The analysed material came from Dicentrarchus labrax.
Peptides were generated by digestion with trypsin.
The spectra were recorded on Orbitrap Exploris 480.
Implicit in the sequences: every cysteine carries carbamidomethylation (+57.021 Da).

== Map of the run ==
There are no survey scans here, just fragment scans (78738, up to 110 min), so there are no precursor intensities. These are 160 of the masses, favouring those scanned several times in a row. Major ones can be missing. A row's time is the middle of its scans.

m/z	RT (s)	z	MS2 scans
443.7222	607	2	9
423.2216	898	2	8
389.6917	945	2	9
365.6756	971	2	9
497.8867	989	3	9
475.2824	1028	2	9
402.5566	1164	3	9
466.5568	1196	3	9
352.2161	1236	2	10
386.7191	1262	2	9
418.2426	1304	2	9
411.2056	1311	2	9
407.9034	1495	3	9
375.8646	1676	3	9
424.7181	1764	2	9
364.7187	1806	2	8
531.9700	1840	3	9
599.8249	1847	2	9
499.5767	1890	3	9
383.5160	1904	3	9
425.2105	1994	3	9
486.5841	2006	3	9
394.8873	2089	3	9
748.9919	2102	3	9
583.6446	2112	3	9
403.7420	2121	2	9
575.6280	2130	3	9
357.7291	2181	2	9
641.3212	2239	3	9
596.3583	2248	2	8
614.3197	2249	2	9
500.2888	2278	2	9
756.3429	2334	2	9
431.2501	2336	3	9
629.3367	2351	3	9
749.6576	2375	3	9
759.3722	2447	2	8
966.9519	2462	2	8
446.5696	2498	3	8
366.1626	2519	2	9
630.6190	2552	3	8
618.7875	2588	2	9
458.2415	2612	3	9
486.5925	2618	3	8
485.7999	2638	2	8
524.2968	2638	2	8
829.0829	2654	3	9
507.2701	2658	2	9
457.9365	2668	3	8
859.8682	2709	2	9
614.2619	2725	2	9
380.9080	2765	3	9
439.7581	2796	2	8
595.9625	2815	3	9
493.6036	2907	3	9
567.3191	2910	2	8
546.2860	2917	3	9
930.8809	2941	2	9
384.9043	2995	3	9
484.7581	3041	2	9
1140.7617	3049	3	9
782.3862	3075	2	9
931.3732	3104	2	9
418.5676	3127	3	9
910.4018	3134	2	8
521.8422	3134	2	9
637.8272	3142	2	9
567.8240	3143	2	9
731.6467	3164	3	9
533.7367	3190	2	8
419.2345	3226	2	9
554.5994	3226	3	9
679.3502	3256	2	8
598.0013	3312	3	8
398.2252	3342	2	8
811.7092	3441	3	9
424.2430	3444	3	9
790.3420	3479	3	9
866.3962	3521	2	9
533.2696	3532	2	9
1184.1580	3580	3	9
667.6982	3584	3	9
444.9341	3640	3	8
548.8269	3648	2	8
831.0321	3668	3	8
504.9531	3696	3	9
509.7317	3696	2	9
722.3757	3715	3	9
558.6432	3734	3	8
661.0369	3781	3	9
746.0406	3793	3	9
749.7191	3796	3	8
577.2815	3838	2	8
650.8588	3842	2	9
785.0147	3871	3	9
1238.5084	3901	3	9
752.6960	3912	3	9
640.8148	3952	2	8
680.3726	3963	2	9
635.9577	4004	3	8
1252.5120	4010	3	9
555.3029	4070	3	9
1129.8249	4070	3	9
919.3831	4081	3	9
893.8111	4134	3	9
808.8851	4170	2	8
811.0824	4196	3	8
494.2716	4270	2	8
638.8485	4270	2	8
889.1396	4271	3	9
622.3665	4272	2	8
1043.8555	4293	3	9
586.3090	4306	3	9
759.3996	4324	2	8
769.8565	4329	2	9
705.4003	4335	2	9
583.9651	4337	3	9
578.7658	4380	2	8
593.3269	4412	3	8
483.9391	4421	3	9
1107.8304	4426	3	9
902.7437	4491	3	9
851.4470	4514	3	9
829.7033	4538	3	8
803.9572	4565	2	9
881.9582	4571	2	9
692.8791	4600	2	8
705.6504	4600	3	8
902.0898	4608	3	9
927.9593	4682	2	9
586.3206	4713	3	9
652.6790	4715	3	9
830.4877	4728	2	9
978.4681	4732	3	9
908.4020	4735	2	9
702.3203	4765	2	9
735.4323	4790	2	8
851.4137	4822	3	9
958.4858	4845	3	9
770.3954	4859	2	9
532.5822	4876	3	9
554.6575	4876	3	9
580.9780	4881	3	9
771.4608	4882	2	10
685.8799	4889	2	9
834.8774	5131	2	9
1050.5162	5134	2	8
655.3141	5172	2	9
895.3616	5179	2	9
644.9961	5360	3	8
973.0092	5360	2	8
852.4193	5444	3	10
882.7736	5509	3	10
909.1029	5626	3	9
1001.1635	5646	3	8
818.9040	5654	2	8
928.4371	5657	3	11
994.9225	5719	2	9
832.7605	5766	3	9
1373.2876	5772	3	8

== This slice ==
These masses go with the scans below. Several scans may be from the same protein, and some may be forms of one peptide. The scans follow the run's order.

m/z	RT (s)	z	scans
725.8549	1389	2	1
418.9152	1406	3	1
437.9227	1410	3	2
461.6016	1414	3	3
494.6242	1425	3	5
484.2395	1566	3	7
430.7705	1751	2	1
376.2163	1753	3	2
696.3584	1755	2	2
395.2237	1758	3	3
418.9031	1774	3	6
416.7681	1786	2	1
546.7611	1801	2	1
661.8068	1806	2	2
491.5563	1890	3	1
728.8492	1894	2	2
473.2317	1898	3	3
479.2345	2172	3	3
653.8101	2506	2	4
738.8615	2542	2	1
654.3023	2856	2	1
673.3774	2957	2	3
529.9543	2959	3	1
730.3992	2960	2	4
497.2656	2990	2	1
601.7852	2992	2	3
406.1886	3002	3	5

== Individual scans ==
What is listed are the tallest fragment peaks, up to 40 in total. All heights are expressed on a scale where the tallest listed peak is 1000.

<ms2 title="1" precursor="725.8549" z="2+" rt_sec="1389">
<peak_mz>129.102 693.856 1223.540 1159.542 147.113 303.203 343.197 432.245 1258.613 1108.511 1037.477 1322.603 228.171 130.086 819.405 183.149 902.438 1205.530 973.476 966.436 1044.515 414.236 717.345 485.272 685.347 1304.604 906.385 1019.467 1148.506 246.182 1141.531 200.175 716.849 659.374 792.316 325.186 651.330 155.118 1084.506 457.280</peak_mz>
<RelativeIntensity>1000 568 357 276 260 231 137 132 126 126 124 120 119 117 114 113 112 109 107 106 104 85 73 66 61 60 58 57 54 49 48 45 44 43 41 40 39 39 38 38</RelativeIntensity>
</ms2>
Interpretation: KVDAAM[+15.9949]CNIEGVK
Match confidence: very high, 99%
Protein: Hemopexin (D5A7I0)
Peak assignments:
ion	m/z
y1-H2O+	129.102
y1-NH3+	130.086
y1+	147.113
a2+	200.175
b2+	228.171
y2+	246.182
y3+	303.203
b3-H2O+	325.186
b3+	343.197
b4+	414.236
y4+	432.245
a5+	457.280
b5+	485.272
y6+	659.374
prec-CH4SO++	693.856
prec-H2O++	716.849
prec-NH3++	717.345
y7+	819.405
y8-CH4SO+	902.438
b8+	906.385
y8+	966.436
y9-CH4SO+	973.476
b9+	1019.467
y9+	1037.477
y10-CH4SO+	1044.515
b10-CH4SO+	1084.506
y10+	1108.511
b11-CH4SO+	1141.531
b10+	1148.506
y11-CH4SO+	1159.542
b11+	1205.530
y11+	1223.540
y12-CH4SO+	1258.613
b12+	1304.604
y12+	1322.603

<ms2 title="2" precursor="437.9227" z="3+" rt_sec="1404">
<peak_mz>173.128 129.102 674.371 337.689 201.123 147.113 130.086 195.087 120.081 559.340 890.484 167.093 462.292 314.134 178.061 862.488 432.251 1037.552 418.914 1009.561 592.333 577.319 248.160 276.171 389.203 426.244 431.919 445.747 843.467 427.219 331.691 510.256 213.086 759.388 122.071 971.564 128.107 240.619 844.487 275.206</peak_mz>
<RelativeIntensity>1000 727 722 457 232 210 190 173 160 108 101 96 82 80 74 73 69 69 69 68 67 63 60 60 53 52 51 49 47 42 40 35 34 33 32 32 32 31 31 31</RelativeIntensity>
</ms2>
Interpretation: GHERPISLFKK
Match confidence: very high, 99%
Protein: Hemopexin (D5A7I0)
Peak assignments:
ion	m/z
imm(F)	120.081
y1-H2O+	129.102
y1-NH3+	130.086
y1+	147.113
a2+	167.093
b2+	195.087
b4++	240.619
y2+	275.206
b7++	389.203
y10+++	418.914
prec-H2O+++	431.919
prec-NH3+++	432.251
b8++	445.747
y9++	559.340
b7-H2O+	759.388
a8+	862.488
b8+	890.484
a9+	1009.561
b9+	1037.552

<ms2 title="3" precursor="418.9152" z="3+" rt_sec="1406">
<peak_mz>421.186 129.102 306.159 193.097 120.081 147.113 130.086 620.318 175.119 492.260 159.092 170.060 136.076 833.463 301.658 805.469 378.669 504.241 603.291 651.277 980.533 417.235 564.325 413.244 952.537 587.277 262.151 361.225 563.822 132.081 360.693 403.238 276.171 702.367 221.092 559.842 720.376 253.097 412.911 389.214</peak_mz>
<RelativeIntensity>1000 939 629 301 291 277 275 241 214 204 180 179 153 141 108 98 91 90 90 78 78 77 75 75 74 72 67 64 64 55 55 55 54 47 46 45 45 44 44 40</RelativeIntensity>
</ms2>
Against scan 2, the neutral mass is about 57.02 Da lighter. The peaks in common include scan 2's y1+. Moved by the same mass, divided by the ion's charge: that scan's b7++ to 360.693 (b6++ here), b8+ to 833.463 (b7+ here), b8++ to 417.235 (b7++ here), b9+ to 980.533 (b8+ here).
Interpretation: HERPISLFKK
Match confidence: moderate, 80%
Next best: other, very low, 20%
Protein: Hemopexin (D5A7I0), if the peptide is right
Peak assignments:
ion	m/z
imm(F)	120.081
y1-H2O+	129.102
y1-NH3+	130.086
y1+	147.113
b6++	360.693
prec-H2O+++	412.911
prec-NH3+++	413.244
b7++	417.235
b6-H2O+	702.367
b6+	720.376
a7+	805.469
b7+	833.463
a8+	952.537
b8+	980.533

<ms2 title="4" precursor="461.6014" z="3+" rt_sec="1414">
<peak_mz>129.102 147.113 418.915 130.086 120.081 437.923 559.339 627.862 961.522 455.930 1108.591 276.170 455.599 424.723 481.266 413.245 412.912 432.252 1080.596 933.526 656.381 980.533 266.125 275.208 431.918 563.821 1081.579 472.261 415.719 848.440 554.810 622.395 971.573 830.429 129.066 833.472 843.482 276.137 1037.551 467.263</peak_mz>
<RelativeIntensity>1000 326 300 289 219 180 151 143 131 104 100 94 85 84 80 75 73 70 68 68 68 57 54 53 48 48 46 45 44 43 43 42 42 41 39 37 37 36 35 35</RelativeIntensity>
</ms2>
Compared with scan 2, the neutral mass is about 71.04 Da heavier. Shared peaks include scan 2's y1+, y2+, y9++ and y10+++. Shifted by that mass, divided by the ion's charge: scan 2's b2+ to 266.125 (b3+ here), b4++ to 276.137 (b5++ here), b7++ to 424.723 (b8++ here), b8+ to 961.522 (b9+ here), b8++ to 481.266 (b9++ here).
Interpretation: AGHERPISLFKK
Match confidence: very high, 99%
Protein: Hemopexin (D5A7I0)
Peak assignments:
ion	m/z
imm(F)	120.081
b2+	129.066
y1-H2O+	129.102
y1-NH3+	130.086
y1+	147.113
b3+	266.125
y2+	275.208
b5++	276.137
internal FK	276.170
b8-H2O++	415.719
y10+++	418.915
b8++	424.723
y11+++	437.923
prec-H2O+++	455.599
prec-NH3+++	455.930
b9-H2O++	472.261
b9++	481.266
y9++	559.339
y5+	622.395
y11++	656.381
b8-H2O+	830.429
b8+	848.440
a9+	933.526
b9+	961.522
a10+	1080.596
b10+	1108.591

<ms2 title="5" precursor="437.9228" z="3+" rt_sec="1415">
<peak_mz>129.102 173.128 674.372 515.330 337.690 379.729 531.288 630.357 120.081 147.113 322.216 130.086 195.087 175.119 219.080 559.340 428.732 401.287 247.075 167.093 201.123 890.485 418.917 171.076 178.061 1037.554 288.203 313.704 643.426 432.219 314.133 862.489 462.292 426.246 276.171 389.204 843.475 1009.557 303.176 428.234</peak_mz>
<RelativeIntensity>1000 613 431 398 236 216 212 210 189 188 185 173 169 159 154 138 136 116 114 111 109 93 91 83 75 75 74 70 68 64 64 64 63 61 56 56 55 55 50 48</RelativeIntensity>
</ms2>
The same precursor as scan 2 and at about the same time. The peaks in common include scan 2's b2+, b7++, b8+, b9+, y1+, y9++ and y10+++.
Interpretation: GHERPISLFKK
Match confidence: very high, 99%
Protein: Hemopexin (D5A7I0)
Peak assignments:
ion	m/z
imm(F)	120.081
y1-H2O+	129.102
y1-NH3+	130.086
y1+	147.113
a2+	167.093
b2+	195.087
b7++	389.204
y10+++	418.917
y9++	559.340
a8+	862.489
b8+	890.485
a9+	1009.557
b9+	1037.554

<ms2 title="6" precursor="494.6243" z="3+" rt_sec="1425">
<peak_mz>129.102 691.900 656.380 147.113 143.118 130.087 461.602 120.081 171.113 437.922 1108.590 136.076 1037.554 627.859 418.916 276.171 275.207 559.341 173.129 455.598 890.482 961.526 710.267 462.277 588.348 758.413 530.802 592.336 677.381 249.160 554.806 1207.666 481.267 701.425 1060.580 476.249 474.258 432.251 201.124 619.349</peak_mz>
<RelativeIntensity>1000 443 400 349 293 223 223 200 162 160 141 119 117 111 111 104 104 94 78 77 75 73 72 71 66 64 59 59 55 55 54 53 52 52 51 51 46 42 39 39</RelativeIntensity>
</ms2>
Compared with scan 4, this peptide measures about 99.07 Da heavier. Shared peaks include scan 4's y1+, y2+, y9++, y10+++, y11++ and y11+++. Shifted by that mass, divided by the ion's charge: that scan's b8++ to 474.258 (b9++ here), b9+ to 1060.580 (b10+ here), b9++ to 530.802 (b10++ here), b10+ to 1207.666 (b11+ here).
Interpretation: VAGHERPISLFKK
Match confidence: very high, 99%
Protein: Hemopexin (D5A7I0)
Peak assignments:
ion	m/z
imm(F)	120.081
y1-H2O+	129.102
y1-NH3+	130.087
a2+	143.118
y1+	147.113
b2+	171.113
internal IS-CO	173.129
internal IS	201.124
y2+	275.207
internal FK	276.171
y10+++	418.916
y11+++	437.922
y12+++	461.602
b9++	474.258
b10++	530.802
y9++	559.341
y10-NH3++	619.349
y11++	656.380
y12++	691.900
b10+	1060.580
b11+	1207.666

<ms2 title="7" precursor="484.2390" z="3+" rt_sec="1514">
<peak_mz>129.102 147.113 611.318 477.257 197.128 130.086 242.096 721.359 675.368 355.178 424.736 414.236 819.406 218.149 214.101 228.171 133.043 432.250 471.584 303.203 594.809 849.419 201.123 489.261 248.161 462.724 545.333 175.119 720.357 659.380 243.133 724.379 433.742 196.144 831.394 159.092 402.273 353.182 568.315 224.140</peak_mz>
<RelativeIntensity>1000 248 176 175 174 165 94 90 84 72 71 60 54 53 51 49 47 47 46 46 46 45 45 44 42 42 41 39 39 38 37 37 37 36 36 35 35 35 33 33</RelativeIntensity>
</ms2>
Same neutral mass as scan 1, at another charge, but 2 min later. Recurring here: scan 1's b2+, b4+, y1+, y3+, y4+, y6+ and y7+.
Interpretation: KVDAAM[+15.9949]CNIEGVK
Match confidence: very high, 99%
Protein: Hemopexin (D5A7I0)
Peak assignments:
ion	m/z
y1-H2O+	129.102
y1-NH3+	130.086
imm(C(cam))	133.043
y1+	147.113
b2+	228.171
y3+	303.203
b4+	414.236
y4+	432.250
y5+	545.333
b6-CH4SO+	568.315
y6+	659.380
y7+	819.406

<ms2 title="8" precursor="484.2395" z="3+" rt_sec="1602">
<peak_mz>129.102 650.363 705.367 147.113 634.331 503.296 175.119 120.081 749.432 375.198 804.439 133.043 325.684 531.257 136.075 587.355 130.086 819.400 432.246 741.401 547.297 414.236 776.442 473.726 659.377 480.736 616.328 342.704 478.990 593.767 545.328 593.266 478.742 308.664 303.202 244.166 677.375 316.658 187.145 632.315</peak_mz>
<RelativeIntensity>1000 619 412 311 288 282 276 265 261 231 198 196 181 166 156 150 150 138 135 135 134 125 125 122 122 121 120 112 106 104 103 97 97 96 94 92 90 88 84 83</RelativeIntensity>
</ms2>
The same neutral mass as scan 1, in a different charge state, but 4 min later. The peaks in common include scan 1's b4+, y1+, y3+, y4+, y6+ and y7+.
Interpretation: KVDAAM[+15.9949]CNIEGVK
Match confidence: very high, 99%
Protein: Hemopexin (D5A7I0)
Peak assignments:
ion	m/z
y1-H2O+	129.102
y1-NH3+	130.086
imm(C(cam))	133.043
y1+	147.113
y3+	303.202
b6++	316.658
b4+	414.236
y4+	432.246
y5+	545.328
b6+	632.315
y6+	659.377
y7+	819.400

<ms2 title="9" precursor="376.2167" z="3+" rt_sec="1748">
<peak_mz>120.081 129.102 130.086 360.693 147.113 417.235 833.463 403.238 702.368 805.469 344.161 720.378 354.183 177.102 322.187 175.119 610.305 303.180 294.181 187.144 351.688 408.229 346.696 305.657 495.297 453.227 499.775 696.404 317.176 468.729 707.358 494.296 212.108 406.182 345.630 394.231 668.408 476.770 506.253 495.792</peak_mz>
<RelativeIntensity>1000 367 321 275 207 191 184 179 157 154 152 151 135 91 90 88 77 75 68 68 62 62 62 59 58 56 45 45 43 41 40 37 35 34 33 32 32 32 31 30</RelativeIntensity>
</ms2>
Interpretation: HERPISLFK
Match confidence: very high, 99%
Protein: Hemopexin (D5A7I0)
Peak assignments:
ion	m/z
imm(F)	120.081
y1-H2O+	129.102
y1-NH3+	130.086
y1+	147.113
b3++	212.108
y2+	294.181
b5++	317.176
b6-H2O++	351.688
b6++	360.693
b3-NH3+	406.182
b7-H2O++	408.229
b7++	417.235
y4+	494.296
y8++	495.297
b6-H2O+	702.368
b6+	720.378
a7+	805.469
b7+	833.463

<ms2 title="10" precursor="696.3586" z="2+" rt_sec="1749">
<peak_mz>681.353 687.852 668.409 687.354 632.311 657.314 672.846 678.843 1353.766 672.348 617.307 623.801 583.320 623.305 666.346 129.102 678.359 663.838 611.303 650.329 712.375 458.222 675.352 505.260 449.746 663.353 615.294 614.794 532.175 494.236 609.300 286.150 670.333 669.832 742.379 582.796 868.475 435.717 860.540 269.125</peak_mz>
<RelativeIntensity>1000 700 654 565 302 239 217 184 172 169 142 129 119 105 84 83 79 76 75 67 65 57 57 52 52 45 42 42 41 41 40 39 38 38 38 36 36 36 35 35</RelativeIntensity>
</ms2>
Interpretation: no reliable match

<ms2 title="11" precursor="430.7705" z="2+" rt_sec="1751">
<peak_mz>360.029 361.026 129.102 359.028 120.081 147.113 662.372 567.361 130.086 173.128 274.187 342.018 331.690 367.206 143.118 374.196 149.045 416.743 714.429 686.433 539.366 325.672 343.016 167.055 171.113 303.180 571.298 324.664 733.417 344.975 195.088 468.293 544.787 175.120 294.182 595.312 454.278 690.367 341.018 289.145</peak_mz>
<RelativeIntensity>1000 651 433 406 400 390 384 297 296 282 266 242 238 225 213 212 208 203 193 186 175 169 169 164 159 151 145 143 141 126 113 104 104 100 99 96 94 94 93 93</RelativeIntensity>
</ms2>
Against scan 9, this peptide measures about 266.10 Da lighter. The peaks in common include that scan's y1+ and y2+. Moved by the same mass: scan 9's b6+ to 454.278 (b4+ here), b7+ to 567.361 (b5+ here).
Interpretation: RPISLFK
Match confidence: high, 90%
Protein: Hemopexin (D5A7I0)
Peak assignments:
ion	m/z
imm(F)	120.081
y1-H2O+	129.102
y1-NH3+	130.086
y1+	147.113
y2+	294.182
b4+	454.278
a5+	539.366
b5+	567.361
a6+	686.433
b6+	714.429

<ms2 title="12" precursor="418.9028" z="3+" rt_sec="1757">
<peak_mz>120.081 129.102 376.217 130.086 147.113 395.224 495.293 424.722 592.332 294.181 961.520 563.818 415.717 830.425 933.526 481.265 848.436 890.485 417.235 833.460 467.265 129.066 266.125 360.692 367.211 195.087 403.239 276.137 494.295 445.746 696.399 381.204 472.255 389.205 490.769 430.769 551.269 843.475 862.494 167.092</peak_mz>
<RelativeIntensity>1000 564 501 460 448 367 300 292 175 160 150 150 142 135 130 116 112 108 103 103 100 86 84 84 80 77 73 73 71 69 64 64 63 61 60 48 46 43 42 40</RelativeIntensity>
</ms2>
Relative to scan 9, the neutral mass is about 128.06 Da heavier. Recurring here: that scan's y1+, y2+, y4+ and y8++. Moved by the same mass, divided by the ion's charge: that scan's b3++ to 276.137 (b5++ here), b5++ to 381.204 (b7++ here), b6+ to 848.436 (b8+ here), b6++ to 424.722 (b8++ here), b7+ to 961.520 (b9+ here).
Interpretation: AGHERPISLFK
Match confidence: very high, 99%
Protein: Hemopexin (D5A7I0)
Peak assignments:
ion	m/z
imm(F)	120.081
b2+	129.066
y1-H2O+	129.102
y1-NH3+	130.086
y1+	147.113
internal GH-CO	167.092
internal GH	195.087
b3+	266.125
b5++	276.137
y2+	294.181
y9+++	376.217
b7++	381.204
y10+++	395.224
b8-H2O++	415.717
b8++	424.722
y7++	430.769
b9-H2O++	472.255
b9++	481.265
y4+	494.295
y8++	495.293
b5+	551.269
y9++	563.818
y10++	592.332
b8-H2O+	830.425
b8+	848.436
a9+	933.526
b9+	961.520

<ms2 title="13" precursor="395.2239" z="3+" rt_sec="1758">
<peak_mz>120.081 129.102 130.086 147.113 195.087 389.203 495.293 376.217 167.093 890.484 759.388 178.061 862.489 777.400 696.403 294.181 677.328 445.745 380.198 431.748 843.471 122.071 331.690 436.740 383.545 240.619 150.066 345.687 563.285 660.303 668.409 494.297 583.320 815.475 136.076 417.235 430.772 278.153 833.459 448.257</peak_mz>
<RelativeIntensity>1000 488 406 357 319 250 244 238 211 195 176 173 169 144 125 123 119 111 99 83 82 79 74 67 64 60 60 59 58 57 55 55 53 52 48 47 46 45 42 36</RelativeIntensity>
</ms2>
Relative to scan 9, this peptide measures about 57.02 Da heavier. The peaks in common include scan 9's y1+, y2+, y4+ and y8++. Moved by the same mass, divided by the ion's charge: scan 9's b3++ to 240.619 (b4++ here), b5++ to 345.687 (b6++ here), b6+ to 777.400 (b7+ here), b6++ to 389.203 (b7++ here), b7+ to 890.484 (b8+ here).
Interpretation: GHERPISLFK
Match confidence: very high, 99%
Protein: Hemopexin (D5A7I0)
Peak assignments:
ion	m/z
imm(F)	120.081
y1-H2O+	129.102
y1-NH3+	130.086
y1+	147.113
a2+	167.093
b2+	195.087
b4++	240.619
y2+	294.181
b6++	345.687
y9+++	376.217
b7-H2O++	380.198
b7++	389.203
y7++	430.772
b8-H2O++	436.740
b8++	445.745
y4+	494.297
y8++	495.293
b7-H2O+	759.388
b7+	777.400
a8+	862.489
b8+	890.484

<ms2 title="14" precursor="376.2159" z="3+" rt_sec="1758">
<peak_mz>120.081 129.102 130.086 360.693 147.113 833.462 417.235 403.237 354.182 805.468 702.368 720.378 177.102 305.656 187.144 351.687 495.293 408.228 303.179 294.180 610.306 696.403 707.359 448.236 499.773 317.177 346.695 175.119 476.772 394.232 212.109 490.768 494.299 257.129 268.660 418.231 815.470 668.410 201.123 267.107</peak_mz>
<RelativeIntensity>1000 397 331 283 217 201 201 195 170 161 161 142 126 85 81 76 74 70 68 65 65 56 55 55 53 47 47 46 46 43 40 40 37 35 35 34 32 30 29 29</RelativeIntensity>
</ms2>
The same precursor as scan 9 and at about the same time. Shared peaks include that scan's b6+, b6++, b7+, b7++, y1+, y2+, y4+ and y8++.
Interpretation: HERPISLFK
Match confidence: very high, 99%
Protein: Hemopexin (D5A7I0)
Peak assignments:
ion	m/z
imm(F)	120.081
y1-H2O+	129.102
y1-NH3+	130.086
y1+	147.113
internal IS	201.123
b3++	212.109
b2+	267.107
y2+	294.180
b5++	317.177
b6-H2O++	351.687
b6++	360.693
b7-H2O++	408.228
b7++	417.235
b8++	490.768
y4+	494.299
y8++	495.293
b6-H2O+	702.368
b6+	720.378
a7+	805.468
b7+	833.462

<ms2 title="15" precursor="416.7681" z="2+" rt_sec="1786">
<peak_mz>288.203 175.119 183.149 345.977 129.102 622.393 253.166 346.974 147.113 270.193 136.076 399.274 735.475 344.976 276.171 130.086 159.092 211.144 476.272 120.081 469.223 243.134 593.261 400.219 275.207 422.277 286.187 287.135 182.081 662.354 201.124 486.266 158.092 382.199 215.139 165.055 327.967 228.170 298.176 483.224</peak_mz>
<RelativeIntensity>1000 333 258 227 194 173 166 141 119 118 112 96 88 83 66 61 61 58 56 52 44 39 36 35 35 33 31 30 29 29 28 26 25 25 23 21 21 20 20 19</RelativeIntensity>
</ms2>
Compared with scan 4, this peptide measures about 550.26 Da lighter. Recurring here: scan 4's y1+, y2+ and y5+. Shifted by that mass: scan 4's b8+ to 298.176 (b3+ here).
Interpretation: PISLFKK
Match confidence: very high, 99%
Protein: Hemopexin (D5A7I0)
Peak assignments:
ion	m/z
imm(F)	120.081
y1-H2O+	129.102
y1-NH3+	130.086
y1+	147.113
a2+	183.149
b2+	211.144
y2+	275.207
b3+	298.176
y3+	422.277
y5+	622.393
y6+	735.475

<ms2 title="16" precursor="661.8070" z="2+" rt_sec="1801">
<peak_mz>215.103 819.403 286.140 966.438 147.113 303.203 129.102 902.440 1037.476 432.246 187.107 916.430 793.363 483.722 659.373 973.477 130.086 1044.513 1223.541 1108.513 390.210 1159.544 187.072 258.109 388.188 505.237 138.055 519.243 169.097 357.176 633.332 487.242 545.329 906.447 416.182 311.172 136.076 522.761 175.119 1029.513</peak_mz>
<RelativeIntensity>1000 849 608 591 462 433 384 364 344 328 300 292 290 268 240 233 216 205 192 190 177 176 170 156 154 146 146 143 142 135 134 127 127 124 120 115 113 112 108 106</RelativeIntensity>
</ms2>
Relative to scan 7, the neutral mass is about 128.10 Da lighter. The peaks in common include scan 7's y1+, y3+, y4+, y5+, y6+ and y7+. Shifted by that mass: that scan's b4+ to 286.140 (b3+ here).
Interpretation: VDAAM[+15.9949]CNIEGVK
Match confidence: very high, 99%
Protein: Hemopexin (D5A7I0)
Peak assignments:
ion	m/z
y1-H2O+	129.102
y1-NH3+	130.086
y1+	147.113
internal DA	187.072
a2+	187.107
b2+	215.103
internal DAA	258.109
b3+	286.140
y3+	303.203
b4+	357.176
y4+	432.246
y8++	483.722
y9-CH4SO++	487.242
y9++	519.243
y5+	545.329
y6+	659.373
y7+	819.403
y8-CH4SO+	902.440
y8+	966.438
y9-CH4SO+	973.477
y9+	1037.476
y10-CH4SO+	1044.513
y10+	1108.513
y11-CH4SO+	1159.544
y11+	1223.541

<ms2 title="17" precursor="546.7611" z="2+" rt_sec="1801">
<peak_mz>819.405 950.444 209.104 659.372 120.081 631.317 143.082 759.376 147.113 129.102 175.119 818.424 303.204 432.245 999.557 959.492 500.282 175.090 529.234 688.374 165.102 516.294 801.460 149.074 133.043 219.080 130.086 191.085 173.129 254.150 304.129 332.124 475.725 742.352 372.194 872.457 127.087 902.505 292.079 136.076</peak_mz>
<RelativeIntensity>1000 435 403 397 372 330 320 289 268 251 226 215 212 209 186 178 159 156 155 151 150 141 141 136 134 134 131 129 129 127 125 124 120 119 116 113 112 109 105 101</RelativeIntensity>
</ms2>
Compared with scan 16, this peptide measures about 230.09 Da lighter. Shared peaks include scan 16's y1+, y3+, y4+, y6+ and y7+.
Interpretation: AAMCNIEGVK
Match confidence: very high, 99%
Protein: Hemopexin (D5A7I0)
Peak assignments:
ion	m/z
y1-H2O+	129.102
y1-NH3+	130.086
imm(C(cam))	133.043
b2+	143.082
y1+	147.113
y3+	303.204
y4+	432.245
y8++	475.725
y6+	659.372
y7+	819.405
y8+	950.444

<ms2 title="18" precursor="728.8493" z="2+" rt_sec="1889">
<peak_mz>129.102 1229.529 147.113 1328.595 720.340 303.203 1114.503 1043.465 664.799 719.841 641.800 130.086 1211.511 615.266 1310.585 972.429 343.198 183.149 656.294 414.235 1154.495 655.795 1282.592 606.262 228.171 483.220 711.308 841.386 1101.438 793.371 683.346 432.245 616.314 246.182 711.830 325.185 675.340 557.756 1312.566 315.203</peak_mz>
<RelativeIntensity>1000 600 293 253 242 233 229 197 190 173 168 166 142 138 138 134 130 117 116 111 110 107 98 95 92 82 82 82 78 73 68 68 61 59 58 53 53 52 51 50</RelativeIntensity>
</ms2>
Against scan 8, the neutral mass is about 5.99 Da heavier. Recurring here: that scan's b4+, y1+ and y3+.
Interpretation: KVDAAMCNIEGVK and a sodium ion in place of a proton (+21.982 Da), position not fixed by the fragments
Match confidence: high, 90%
Protein: Hemopexin (D5A7I0)
Peak assignments:
ion	m/z
y1-H2O+	129.102
y1-NH3+	130.086
y1+	147.113
b2+	228.171
y2+	246.182
y3+	303.203
a3+	315.203
b3-H2O+	325.185
b3+	343.198
b4+	414.235
y10++	557.756
b11++	606.262
y11++	615.266
b6+	616.314
b12++	655.795
y12-NH3++	656.294
y12++	664.799
prec-H2O++	719.841
prec-NH3++	720.340
y7+	841.386
y8+	972.429
y9+	1043.465
y10+	1114.503
b10+	1154.495
b11+	1211.511
y11+	1229.529
a12+	1282.592
b12+	1310.585
y12+	1328.595

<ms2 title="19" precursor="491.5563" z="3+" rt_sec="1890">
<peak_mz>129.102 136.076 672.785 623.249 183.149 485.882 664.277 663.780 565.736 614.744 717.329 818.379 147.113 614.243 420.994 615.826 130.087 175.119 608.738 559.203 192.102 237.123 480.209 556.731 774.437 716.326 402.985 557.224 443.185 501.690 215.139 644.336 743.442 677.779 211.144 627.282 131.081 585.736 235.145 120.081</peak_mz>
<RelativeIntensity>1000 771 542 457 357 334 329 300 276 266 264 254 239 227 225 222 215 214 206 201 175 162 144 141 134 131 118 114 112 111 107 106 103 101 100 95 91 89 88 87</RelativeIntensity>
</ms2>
Against scan 18, this peptide measures about 15.96 Da heavier. The peaks in common include scan 18's y1+. Shifted by that mass, divided by the ion's charge: scan 18's b11++ to 614.243, b12++ to 663.780, y10++ to 565.736, y11++ to 623.249, y12++ to 672.785.
Interpretation: KVDAAMCNIEGVK with a calcium ion in place of two protons (+37.947 Da); the site is not settled
Match confidence: high, 90%
Protein: Hemopexin (D5A7I0)
Peak assignments:
ion	m/z
y1-H2O+	129.102
y1-NH3+	130.087
y1+	147.113
b2-NH3+	211.144
prec-NH3+++	485.882
y10-H2O++	556.731
y10-NH3++	557.224
y10++	565.736
b10++	585.736
b11++	614.243
b11++ isotope	614.744
y11++	623.249
b12++	663.780
y12-NH3++	664.277
y12++	672.785

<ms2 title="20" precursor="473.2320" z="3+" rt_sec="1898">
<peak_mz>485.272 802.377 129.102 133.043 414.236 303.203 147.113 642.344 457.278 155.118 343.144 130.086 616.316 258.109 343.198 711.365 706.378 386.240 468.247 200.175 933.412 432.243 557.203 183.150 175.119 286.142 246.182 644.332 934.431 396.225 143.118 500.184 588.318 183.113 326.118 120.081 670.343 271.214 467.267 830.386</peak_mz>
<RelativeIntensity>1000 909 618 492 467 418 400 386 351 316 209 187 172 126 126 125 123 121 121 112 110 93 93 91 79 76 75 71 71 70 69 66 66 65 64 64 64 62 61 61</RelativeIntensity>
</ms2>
Relative to scan 7, the neutral mass is about 33.02 Da lighter. Shared peaks include that scan's b4+, y1+, y3+ and y4+.
Interpretation: KVDAAMCN[-17.0265]IEGVK
Match confidence: moderate, 75%
Next best: other, very low, 25%
Protein: Hemopexin (D5A7I0), if the peptide is right
Peak assignments:
ion	m/z
y1-H2O+	129.102
y1-NH3+	130.086
imm(C(cam))	133.043
y1+	147.113
a2+	200.175
y2+	246.182
internal DAA	258.109
internal VDA	286.142
y3+	303.203
b3+	343.198
a4+	386.240
b4-H2O+	396.225
b4+	414.236
y4+	432.243
a5+	457.278
b5-H2O+	467.267
b5-NH3+	468.247
b5+	485.272
internal CN[-17.0265]IE	500.184
a6+	588.318
b6+	616.316
y6+	642.344
y7+	802.377
y8+	933.412

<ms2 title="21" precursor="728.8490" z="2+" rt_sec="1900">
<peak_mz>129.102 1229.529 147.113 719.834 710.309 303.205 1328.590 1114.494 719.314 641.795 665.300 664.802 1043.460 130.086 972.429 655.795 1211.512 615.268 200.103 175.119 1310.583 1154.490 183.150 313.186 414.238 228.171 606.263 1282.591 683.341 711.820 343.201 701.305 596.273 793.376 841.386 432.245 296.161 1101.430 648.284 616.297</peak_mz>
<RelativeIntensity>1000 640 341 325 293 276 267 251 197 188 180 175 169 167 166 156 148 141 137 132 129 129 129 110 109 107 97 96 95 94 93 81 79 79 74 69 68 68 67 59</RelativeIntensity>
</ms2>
The same precursor as scan 18 and at about the same time. Recurring here: that scan's y7+, y8+, y9+, y10+, y11+, y11++, y12+ and y12++.
Interpretation: KVDAAMCNIEGVK plus a sodium ion in place of a proton (+21.982 Da), site not determined
Match confidence: high, 90%
Protein: Hemopexin (D5A7I0)
Peak assignments:
ion	m/z
y1-H2O+	129.102
y1-NH3+	130.086
y1+	147.113
b2+	228.171
y3+	303.205
b3+	343.201
b4+	414.238
b11++	606.263
y11++	615.268
b12++	655.795
y12++	664.802
y12++ isotope	665.300
prec-H2O++	719.834
y7+	841.386
y8+	972.429
y9+	1043.460
y10+	1114.494
b10+	1154.490
b11+	1211.512
y11+	1229.529
a12+	1282.591
b12+	1310.583
y12+	1328.590

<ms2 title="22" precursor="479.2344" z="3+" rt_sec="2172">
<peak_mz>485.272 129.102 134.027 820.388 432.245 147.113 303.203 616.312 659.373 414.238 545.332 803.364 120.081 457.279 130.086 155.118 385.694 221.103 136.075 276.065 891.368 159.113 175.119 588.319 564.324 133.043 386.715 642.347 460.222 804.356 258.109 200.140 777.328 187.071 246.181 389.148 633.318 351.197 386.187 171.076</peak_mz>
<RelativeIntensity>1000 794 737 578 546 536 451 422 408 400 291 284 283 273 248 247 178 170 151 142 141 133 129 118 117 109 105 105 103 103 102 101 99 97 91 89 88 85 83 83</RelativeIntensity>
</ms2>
Against scan 7, the neutral mass is about 15.01 Da lighter. The peaks in common include that scan's b4+, y1+, y3+, y4+ and y5+.
Interpretation: KVDAAMCN[+0.9840]IEGVK
Match confidence: very high, 99%
Protein: Hemopexin (D5A7I0)
Peak assignments:
ion	m/z
y1-H2O+	129.102
y1-NH3+	130.086
imm(C(cam))	133.043
y1+	147.113
internal DA	187.071
y2+	246.181
internal DAA	258.109
internal CN[+0.9840]	276.065
y3+	303.203
internal CN[+0.9840]I	389.148
b4+	414.238
y4+	432.245
a5+	457.279
b5+	485.272
y5+	545.332
a6+	588.319
b6+	616.312
y6-H2O+	642.347
y7-NH3+	803.364
y7+	820.388
b8+	891.368

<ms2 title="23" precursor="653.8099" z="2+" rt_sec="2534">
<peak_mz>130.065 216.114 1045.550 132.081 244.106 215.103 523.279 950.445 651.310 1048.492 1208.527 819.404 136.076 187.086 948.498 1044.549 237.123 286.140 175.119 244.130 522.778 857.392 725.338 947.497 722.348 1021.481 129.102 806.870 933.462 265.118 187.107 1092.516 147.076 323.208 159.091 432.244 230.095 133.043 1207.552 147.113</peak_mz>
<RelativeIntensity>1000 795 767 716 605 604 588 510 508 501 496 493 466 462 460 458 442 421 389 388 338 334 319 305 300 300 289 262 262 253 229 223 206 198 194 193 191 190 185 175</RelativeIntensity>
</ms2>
Relative to scan 16, this peptide measures about 15.99 Da lighter. The peaks in common include scan 16's b2+, b3+, y1+, y4+ and y7+. Moved by the same mass: that scan's y8+ to 950.445, y9+ to 1021.481, y10+ to 1092.516, y11+ to 1207.552.
Interpretation: VDAAMCNIEGVK
Match confidence: very high, 99%
Protein: Hemopexin (D5A7I0)
Peak assignments:
ion	m/z
y1-H2O+	129.102
imm(C(cam))	133.043
y1+	147.113
a2+	187.107
b2+	215.103
b3+	286.140
y4+	432.244
y7+	819.404
y8+	950.445
y9+	1021.481
y10+	1092.516
y11+	1207.552
Further peaks fit a co-eluting peptide: GWTYECNPPKAPSYER (3+), giving y1+ 175.119, b2+ 244.106, y5+ 651.310, y6+ 722.348, y8+ 947.497, y9+ 1044.549

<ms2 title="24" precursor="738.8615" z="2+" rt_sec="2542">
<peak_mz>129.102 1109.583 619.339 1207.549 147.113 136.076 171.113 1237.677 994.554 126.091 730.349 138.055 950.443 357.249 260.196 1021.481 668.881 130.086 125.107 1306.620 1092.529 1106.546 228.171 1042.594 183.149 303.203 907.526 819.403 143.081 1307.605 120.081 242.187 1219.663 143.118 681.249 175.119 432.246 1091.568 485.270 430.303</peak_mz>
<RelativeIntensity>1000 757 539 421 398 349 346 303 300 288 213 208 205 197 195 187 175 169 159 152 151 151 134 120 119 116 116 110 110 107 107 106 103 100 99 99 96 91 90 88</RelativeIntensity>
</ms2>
Against scan 8, this peptide measures about 26.01 Da heavier. The peaks in common include scan 8's y1+, y3+, y4+ and y7+.
Interpretation: [+42.0106]-KVDAAMCNIEGVK
Match confidence: high, 90%
Protein: Hemopexin (D5A7I0)
Peak assignments:
ion	m/z
y1-H2O+	129.102
y1-NH3+	130.086
a1+	143.118
y1+	147.113
b1+	171.113
y2-H2O+	228.171
a2+	242.187
y3+	303.203
y4+	432.246
prec-NH3++	730.349
y7+	819.403
y8+	950.443
y9+	1021.481
y11+	1207.549
y12+	1306.620

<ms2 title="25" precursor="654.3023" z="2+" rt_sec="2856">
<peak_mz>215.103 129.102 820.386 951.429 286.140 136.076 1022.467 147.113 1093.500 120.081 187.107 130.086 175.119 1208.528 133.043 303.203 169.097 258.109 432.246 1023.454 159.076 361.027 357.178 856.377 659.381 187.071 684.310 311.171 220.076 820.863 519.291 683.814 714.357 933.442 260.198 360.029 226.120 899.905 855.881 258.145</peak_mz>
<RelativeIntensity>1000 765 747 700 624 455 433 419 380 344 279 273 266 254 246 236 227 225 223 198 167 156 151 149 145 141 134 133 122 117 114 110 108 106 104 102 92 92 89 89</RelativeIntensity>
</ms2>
Against scan 23, the neutral mass is about 0.98 Da heavier. Recurring here: scan 23's b2+, b3+, y1+ and y4+. Moved by the same mass: that scan's y7+ to 820.386, y8+ to 951.429, y9+ to 1022.467, y10+ to 1093.500, y11+ to 1208.528.
Interpretation: VDAAMCN[+0.9840]IEGVK
Match confidence: high, 95%
Protein: Hemopexin (D5A7I0)
Peak assignments:
ion	m/z
y1-H2O+	129.102
y1-NH3+	130.086
imm(C(cam))	133.043
y1+	147.113
internal DA-CO	159.076
internal DA	187.071
a2+	187.107
b2+	215.103
internal DAA	258.109
a3+	258.145
b3+	286.140
y3+	303.203
b4+	357.178
y4+	432.246
y7+	820.386
y8+	951.429
y9+	1022.467
y10+	1093.500
y11+	1208.528

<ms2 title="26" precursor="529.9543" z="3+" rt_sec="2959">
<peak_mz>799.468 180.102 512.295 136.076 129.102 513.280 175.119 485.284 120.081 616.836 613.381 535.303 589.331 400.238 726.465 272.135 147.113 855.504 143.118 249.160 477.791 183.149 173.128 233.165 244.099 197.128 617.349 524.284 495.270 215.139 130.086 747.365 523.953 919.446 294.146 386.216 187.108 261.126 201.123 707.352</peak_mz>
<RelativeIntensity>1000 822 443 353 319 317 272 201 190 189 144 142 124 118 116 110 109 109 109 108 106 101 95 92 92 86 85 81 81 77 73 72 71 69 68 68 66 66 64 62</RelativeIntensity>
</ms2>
Interpretation: QNIYDVELKVNPR
Match confidence: very high, 99%
Protein: Hemopexin (D5A7I0)
Peak assignments:
ion	m/z
imm(Y)	136.076
y1+	175.119
y3+	386.216
y8++	477.791
y4+	485.284
prec-H2O+++	523.953
prec-NH3+++	524.284
y9++	535.303
y5+	613.381
y10++	616.836
y6+	726.465
y7+	855.504

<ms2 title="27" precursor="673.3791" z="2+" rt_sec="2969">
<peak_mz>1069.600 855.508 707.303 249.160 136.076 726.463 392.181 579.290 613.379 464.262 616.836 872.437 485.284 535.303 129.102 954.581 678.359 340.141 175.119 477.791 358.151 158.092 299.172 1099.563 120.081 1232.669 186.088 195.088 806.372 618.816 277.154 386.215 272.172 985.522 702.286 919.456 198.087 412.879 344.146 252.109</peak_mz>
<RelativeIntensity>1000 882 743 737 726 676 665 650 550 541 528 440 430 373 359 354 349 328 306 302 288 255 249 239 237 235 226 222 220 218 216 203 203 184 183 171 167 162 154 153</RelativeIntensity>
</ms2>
Against scan 26, the neutral mass is about 242.10 Da lighter. The peaks in common include scan 26's y3+, y4+, y5+, y6+, y7+, y8++, y9++ and y10++.
Interpretation: IYDVELKVNPR
Match confidence: very high, 99%
Protein: Hemopexin (D5A7I0)
Peak assignments:
ion	m/z
imm(Y)	136.076
y1-NH3+	158.092
y1+	175.119
a2+	249.160
y2+	272.172
b2+	277.154
internal DVE	344.146
y3+	386.215
b3+	392.181
y8++	477.791
y4+	485.284
y9++	535.303
y5+	613.379
y10++	616.836
y6+	726.463
y7+	855.508
y8+	954.581
y9+	1069.600
y10+	1232.669

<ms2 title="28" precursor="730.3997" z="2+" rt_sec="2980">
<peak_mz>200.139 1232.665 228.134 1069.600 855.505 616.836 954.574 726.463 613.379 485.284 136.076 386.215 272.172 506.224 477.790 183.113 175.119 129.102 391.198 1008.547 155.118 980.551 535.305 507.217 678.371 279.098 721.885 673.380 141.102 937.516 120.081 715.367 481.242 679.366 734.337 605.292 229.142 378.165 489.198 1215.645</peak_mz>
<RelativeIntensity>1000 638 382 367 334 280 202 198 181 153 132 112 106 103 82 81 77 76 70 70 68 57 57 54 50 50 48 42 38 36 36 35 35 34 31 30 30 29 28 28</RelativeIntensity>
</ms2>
Against scan 27, the neutral mass is about 114.04 Da heavier. Shared peaks include scan 27's y6+, y7+, y8+, y8++, y9+, y9++, y10+ and y10++. Shifted by that mass: scan 27's b2+ to 391.198 (b3+ here), b3+ to 506.224 (b4+ here).
Interpretation: NIYDVELKVNPR
Match confidence: very high, 99%
Protein: Hemopexin (D5A7I0)
Peak assignments:
ion	m/z
imm(Y)	136.076
y1+	175.119
a2+	200.139
b2+	228.134
y2+	272.172
internal YD	279.098
internal YDV	378.165
y3+	386.215
b3+	391.198
y8++	477.790
y4+	485.284
b4-NH3+	489.198
b4+	506.224
y9++	535.305
b5+	605.292
y5+	613.379
y10++	616.836
y11++	673.380
prec-NH3++	721.885
y6+	726.463
b6+	734.337
y7+	855.505
y8+	954.574
y9+	1069.600
y10-NH3+	1215.645
y10+	1232.665

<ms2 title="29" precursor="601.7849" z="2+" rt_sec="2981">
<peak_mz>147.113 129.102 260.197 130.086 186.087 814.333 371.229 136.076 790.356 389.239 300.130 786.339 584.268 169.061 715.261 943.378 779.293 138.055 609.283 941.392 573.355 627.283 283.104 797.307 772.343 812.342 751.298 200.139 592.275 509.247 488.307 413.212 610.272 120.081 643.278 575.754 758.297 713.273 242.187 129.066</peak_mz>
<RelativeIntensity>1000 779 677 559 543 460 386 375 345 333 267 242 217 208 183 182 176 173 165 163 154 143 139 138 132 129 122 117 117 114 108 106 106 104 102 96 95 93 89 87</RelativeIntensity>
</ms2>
Interpretation: GQNIYDVELK with an aluminium ion in place of three protons (+23.958 Da); the site is not settled
Match confidence: high, 90%
Protein: Hemopexin (D5A7I0)
Peak assignments:
ion	m/z
y1-H2O+	129.102
y1-NH3+	130.086
imm(Y)	136.076
y1+	147.113
b2-NH3+	169.061
b2+	186.087
y2-H2O+	242.187
y2+	260.197
b3-NH3+	283.104
b3+	300.130
y3-H2O+	371.229
y3+	389.239
b4+	413.212
y4+	488.307
y8++	509.247
y5-H2O+	609.283
y5-NH3+	610.272
b6+	715.261
y6-H2O+	772.343
a7+	786.339
y6+	790.356
b7-NH3+	797.307
b7+	814.333
b8+	943.378

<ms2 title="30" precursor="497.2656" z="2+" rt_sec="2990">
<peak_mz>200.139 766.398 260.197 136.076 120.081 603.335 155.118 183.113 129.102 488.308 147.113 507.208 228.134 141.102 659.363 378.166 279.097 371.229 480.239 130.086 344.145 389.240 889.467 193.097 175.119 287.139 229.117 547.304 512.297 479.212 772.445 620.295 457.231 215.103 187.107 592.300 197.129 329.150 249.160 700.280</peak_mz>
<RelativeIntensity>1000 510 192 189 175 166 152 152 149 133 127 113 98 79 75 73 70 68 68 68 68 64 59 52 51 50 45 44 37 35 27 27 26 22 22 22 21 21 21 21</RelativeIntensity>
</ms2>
Compared with scan 28, the neutral mass is about 466.27 Da lighter. Shared peaks include that scan's b2+. Shifted by that mass: scan 28's y5+ to 147.113 (y1+ here), y6+ to 260.197 (y2+ here), y7+ to 389.240 (y3+ here), y8+ to 488.308 (y4+ here), y9+ to 603.335 (y5+ here).
Interpretation: NIYDVELK
Match confidence: very high, 99%
Protein: Hemopexin (D5A7I0)
Peak assignments:
ion	m/z
y1-H2O+	129.102
y1-NH3+	130.086
imm(Y)	136.076
y1+	147.113
internal DV-CO	187.107
a2+	200.139
internal DV	215.103
b2+	228.134
internal VE	229.117
y2+	260.197
internal YD	279.097
internal DVE	344.145
y3-H2O+	371.229
internal YDV	378.166
y3+	389.240
internal DVEL	457.231
y4+	488.308
internal YDVE	507.208
y5+	603.335
y6+	766.398

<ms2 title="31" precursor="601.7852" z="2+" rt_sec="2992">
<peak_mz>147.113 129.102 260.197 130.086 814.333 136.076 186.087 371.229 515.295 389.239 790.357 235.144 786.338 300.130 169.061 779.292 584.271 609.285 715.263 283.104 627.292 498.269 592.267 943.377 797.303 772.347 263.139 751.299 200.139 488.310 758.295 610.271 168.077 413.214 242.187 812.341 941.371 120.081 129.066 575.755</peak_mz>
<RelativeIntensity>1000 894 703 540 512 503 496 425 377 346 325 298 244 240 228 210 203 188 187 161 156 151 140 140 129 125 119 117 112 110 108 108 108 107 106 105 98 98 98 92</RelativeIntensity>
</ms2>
The same precursor as scan 29 and at about the same time. Shared peaks include that scan's b6+, b7+, b8+, y1+, y2+, y3+, y4+ and y6+.
Interpretation: GQNIYDVELK, carrying an aluminium ion in place of three protons (+23.958 Da) at an undetermined site
Match confidence: high, 90%
Protein: Hemopexin (D5A7I0)
Peak assignments:
ion	m/z
y1-H2O+	129.102
y1-NH3+	130.086
imm(Y)	136.076
y1+	147.113
b2-H2O+	168.077
b2-NH3+	169.061
b2+	186.087
y2-H2O+	242.187
y2+	260.197
b3-NH3+	283.104
b3+	300.130
y3-H2O+	371.229
y3+	389.239
b4+	413.214
y4+	488.310
y5-H2O+	609.285
y5-NH3+	610.271
y5+	627.292
b6+	715.263
y6-H2O+	772.347
a7+	786.338
y6+	790.357
b7-NH3+	797.303
b7+	814.333
b8+	943.377

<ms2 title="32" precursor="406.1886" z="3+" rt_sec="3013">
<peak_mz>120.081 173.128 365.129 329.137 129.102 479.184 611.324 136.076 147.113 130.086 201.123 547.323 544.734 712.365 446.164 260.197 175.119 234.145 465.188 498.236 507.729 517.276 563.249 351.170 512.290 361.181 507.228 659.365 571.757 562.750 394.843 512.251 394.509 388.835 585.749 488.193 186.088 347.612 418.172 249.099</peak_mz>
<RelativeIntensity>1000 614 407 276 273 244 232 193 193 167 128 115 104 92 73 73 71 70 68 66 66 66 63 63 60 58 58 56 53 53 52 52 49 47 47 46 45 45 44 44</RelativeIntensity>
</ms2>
Interpretation: GQNIYDVELK with a calcium ion in place of two protons (+37.947 Da) (unlocalised)
Match confidence: low, 40%
Next best: other, low, 60%
Protein: Hemopexin (D5A7I0), if the peptide is right
Peak assignments:
ion	m/z
y1-H2O+	129.102
y1-NH3+	130.086
imm(Y)	136.076
y1+	147.113
b2+	186.088
y2+	260.197
y8-H2O++	507.228
y8-NH3++	507.729
y9-NH3++	571.757

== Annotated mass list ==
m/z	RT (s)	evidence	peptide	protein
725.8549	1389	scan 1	KVDAAM[+15.9949]CNIEGVK	Hemopexin (D5A7I0)
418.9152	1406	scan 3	HERPISLFKK (uncertain)	Hemopexin (D5A7I0), if the peptide is right
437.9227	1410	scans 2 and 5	GHERPISLFKK	Hemopexin (D5A7I0)
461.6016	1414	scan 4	AGHERPISLFKK	Hemopexin (D5A7I0)
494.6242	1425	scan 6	VAGHERPISLFKK	Hemopexin (D5A7I0)
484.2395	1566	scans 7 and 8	KVDAAM[+15.9949]CNIEGVK	Hemopexin (D5A7I0)
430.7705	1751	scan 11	RPISLFK	Hemopexin (D5A7I0)
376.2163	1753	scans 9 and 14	HERPISLFK	Hemopexin (D5A7I0)
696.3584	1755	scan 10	unlabelled	-
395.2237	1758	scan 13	GHERPISLFK	Hemopexin (D5A7I0)
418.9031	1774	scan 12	AGHERPISLFK	Hemopexin (D5A7I0)
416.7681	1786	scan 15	PISLFKK	Hemopexin (D5A7I0)
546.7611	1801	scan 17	AAMCNIEGVK	Hemopexin (D5A7I0)
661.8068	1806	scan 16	VDAAM[+15.9949]CNIEGVK	Hemopexin (D5A7I0)
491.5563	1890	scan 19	KVDAAMCNIEGVK, carrying a calcium ion in place of two protons (+37.947 Da) at an undetermined site	Hemopexin (D5A7I0)
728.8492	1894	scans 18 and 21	KVDAAMCNIEGVK and a sodium ion in place of a proton (+21.982 Da), position not fixed by the fragments	Hemopexin (D5A7I0)
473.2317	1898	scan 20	KVDAAMCN[-17.0265]IEGVK (uncertain)	Hemopexin (D5A7I0), if the peptide is right
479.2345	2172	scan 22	KVDAAMCN[+0.9840]IEGVK	Hemopexin (D5A7I0)
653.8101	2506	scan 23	VDAAMCNIEGVK	Hemopexin (D5A7I0)
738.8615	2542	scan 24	[+42.0106]-KVDAAMCNIEGVK	Hemopexin (D5A7I0)
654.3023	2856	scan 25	VDAAMCN[+0.9840]IEGVK	Hemopexin (D5A7I0)
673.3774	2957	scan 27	IYDVELKVNPR	Hemopexin (D5A7I0)
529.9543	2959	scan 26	QNIYDVELKVNPR	Hemopexin (D5A7I0)
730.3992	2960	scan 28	NIYDVELKVNPR	Hemopexin (D5A7I0)
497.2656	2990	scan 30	NIYDVELK	Hemopexin (D5A7I0)
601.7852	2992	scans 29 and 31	GQNIYDVELK + an aluminium ion in place of three protons (+23.958 Da) (site open)	Hemopexin (D5A7I0)
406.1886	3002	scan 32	GQNIYDVELK with a calcium ion in place of two protons (+37.947 Da) (unlocalised) (only a guess)	Hemopexin (D5A7I0), if the peptide is right

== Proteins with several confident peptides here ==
- Scans 1, 2, 4, 5, 6, 7, 8, 9, 11, 12, 13, 14, 15, 16, 17, 18, 19, 21, 22, 23, 24, 25, 26, 27, 28, 29, 30 and 31: 16 peptides of Hemopexin (D5A7I0). These scans cover residues 352-390 of its 427 residues. Scans 3, 20 and 32 may belong here too.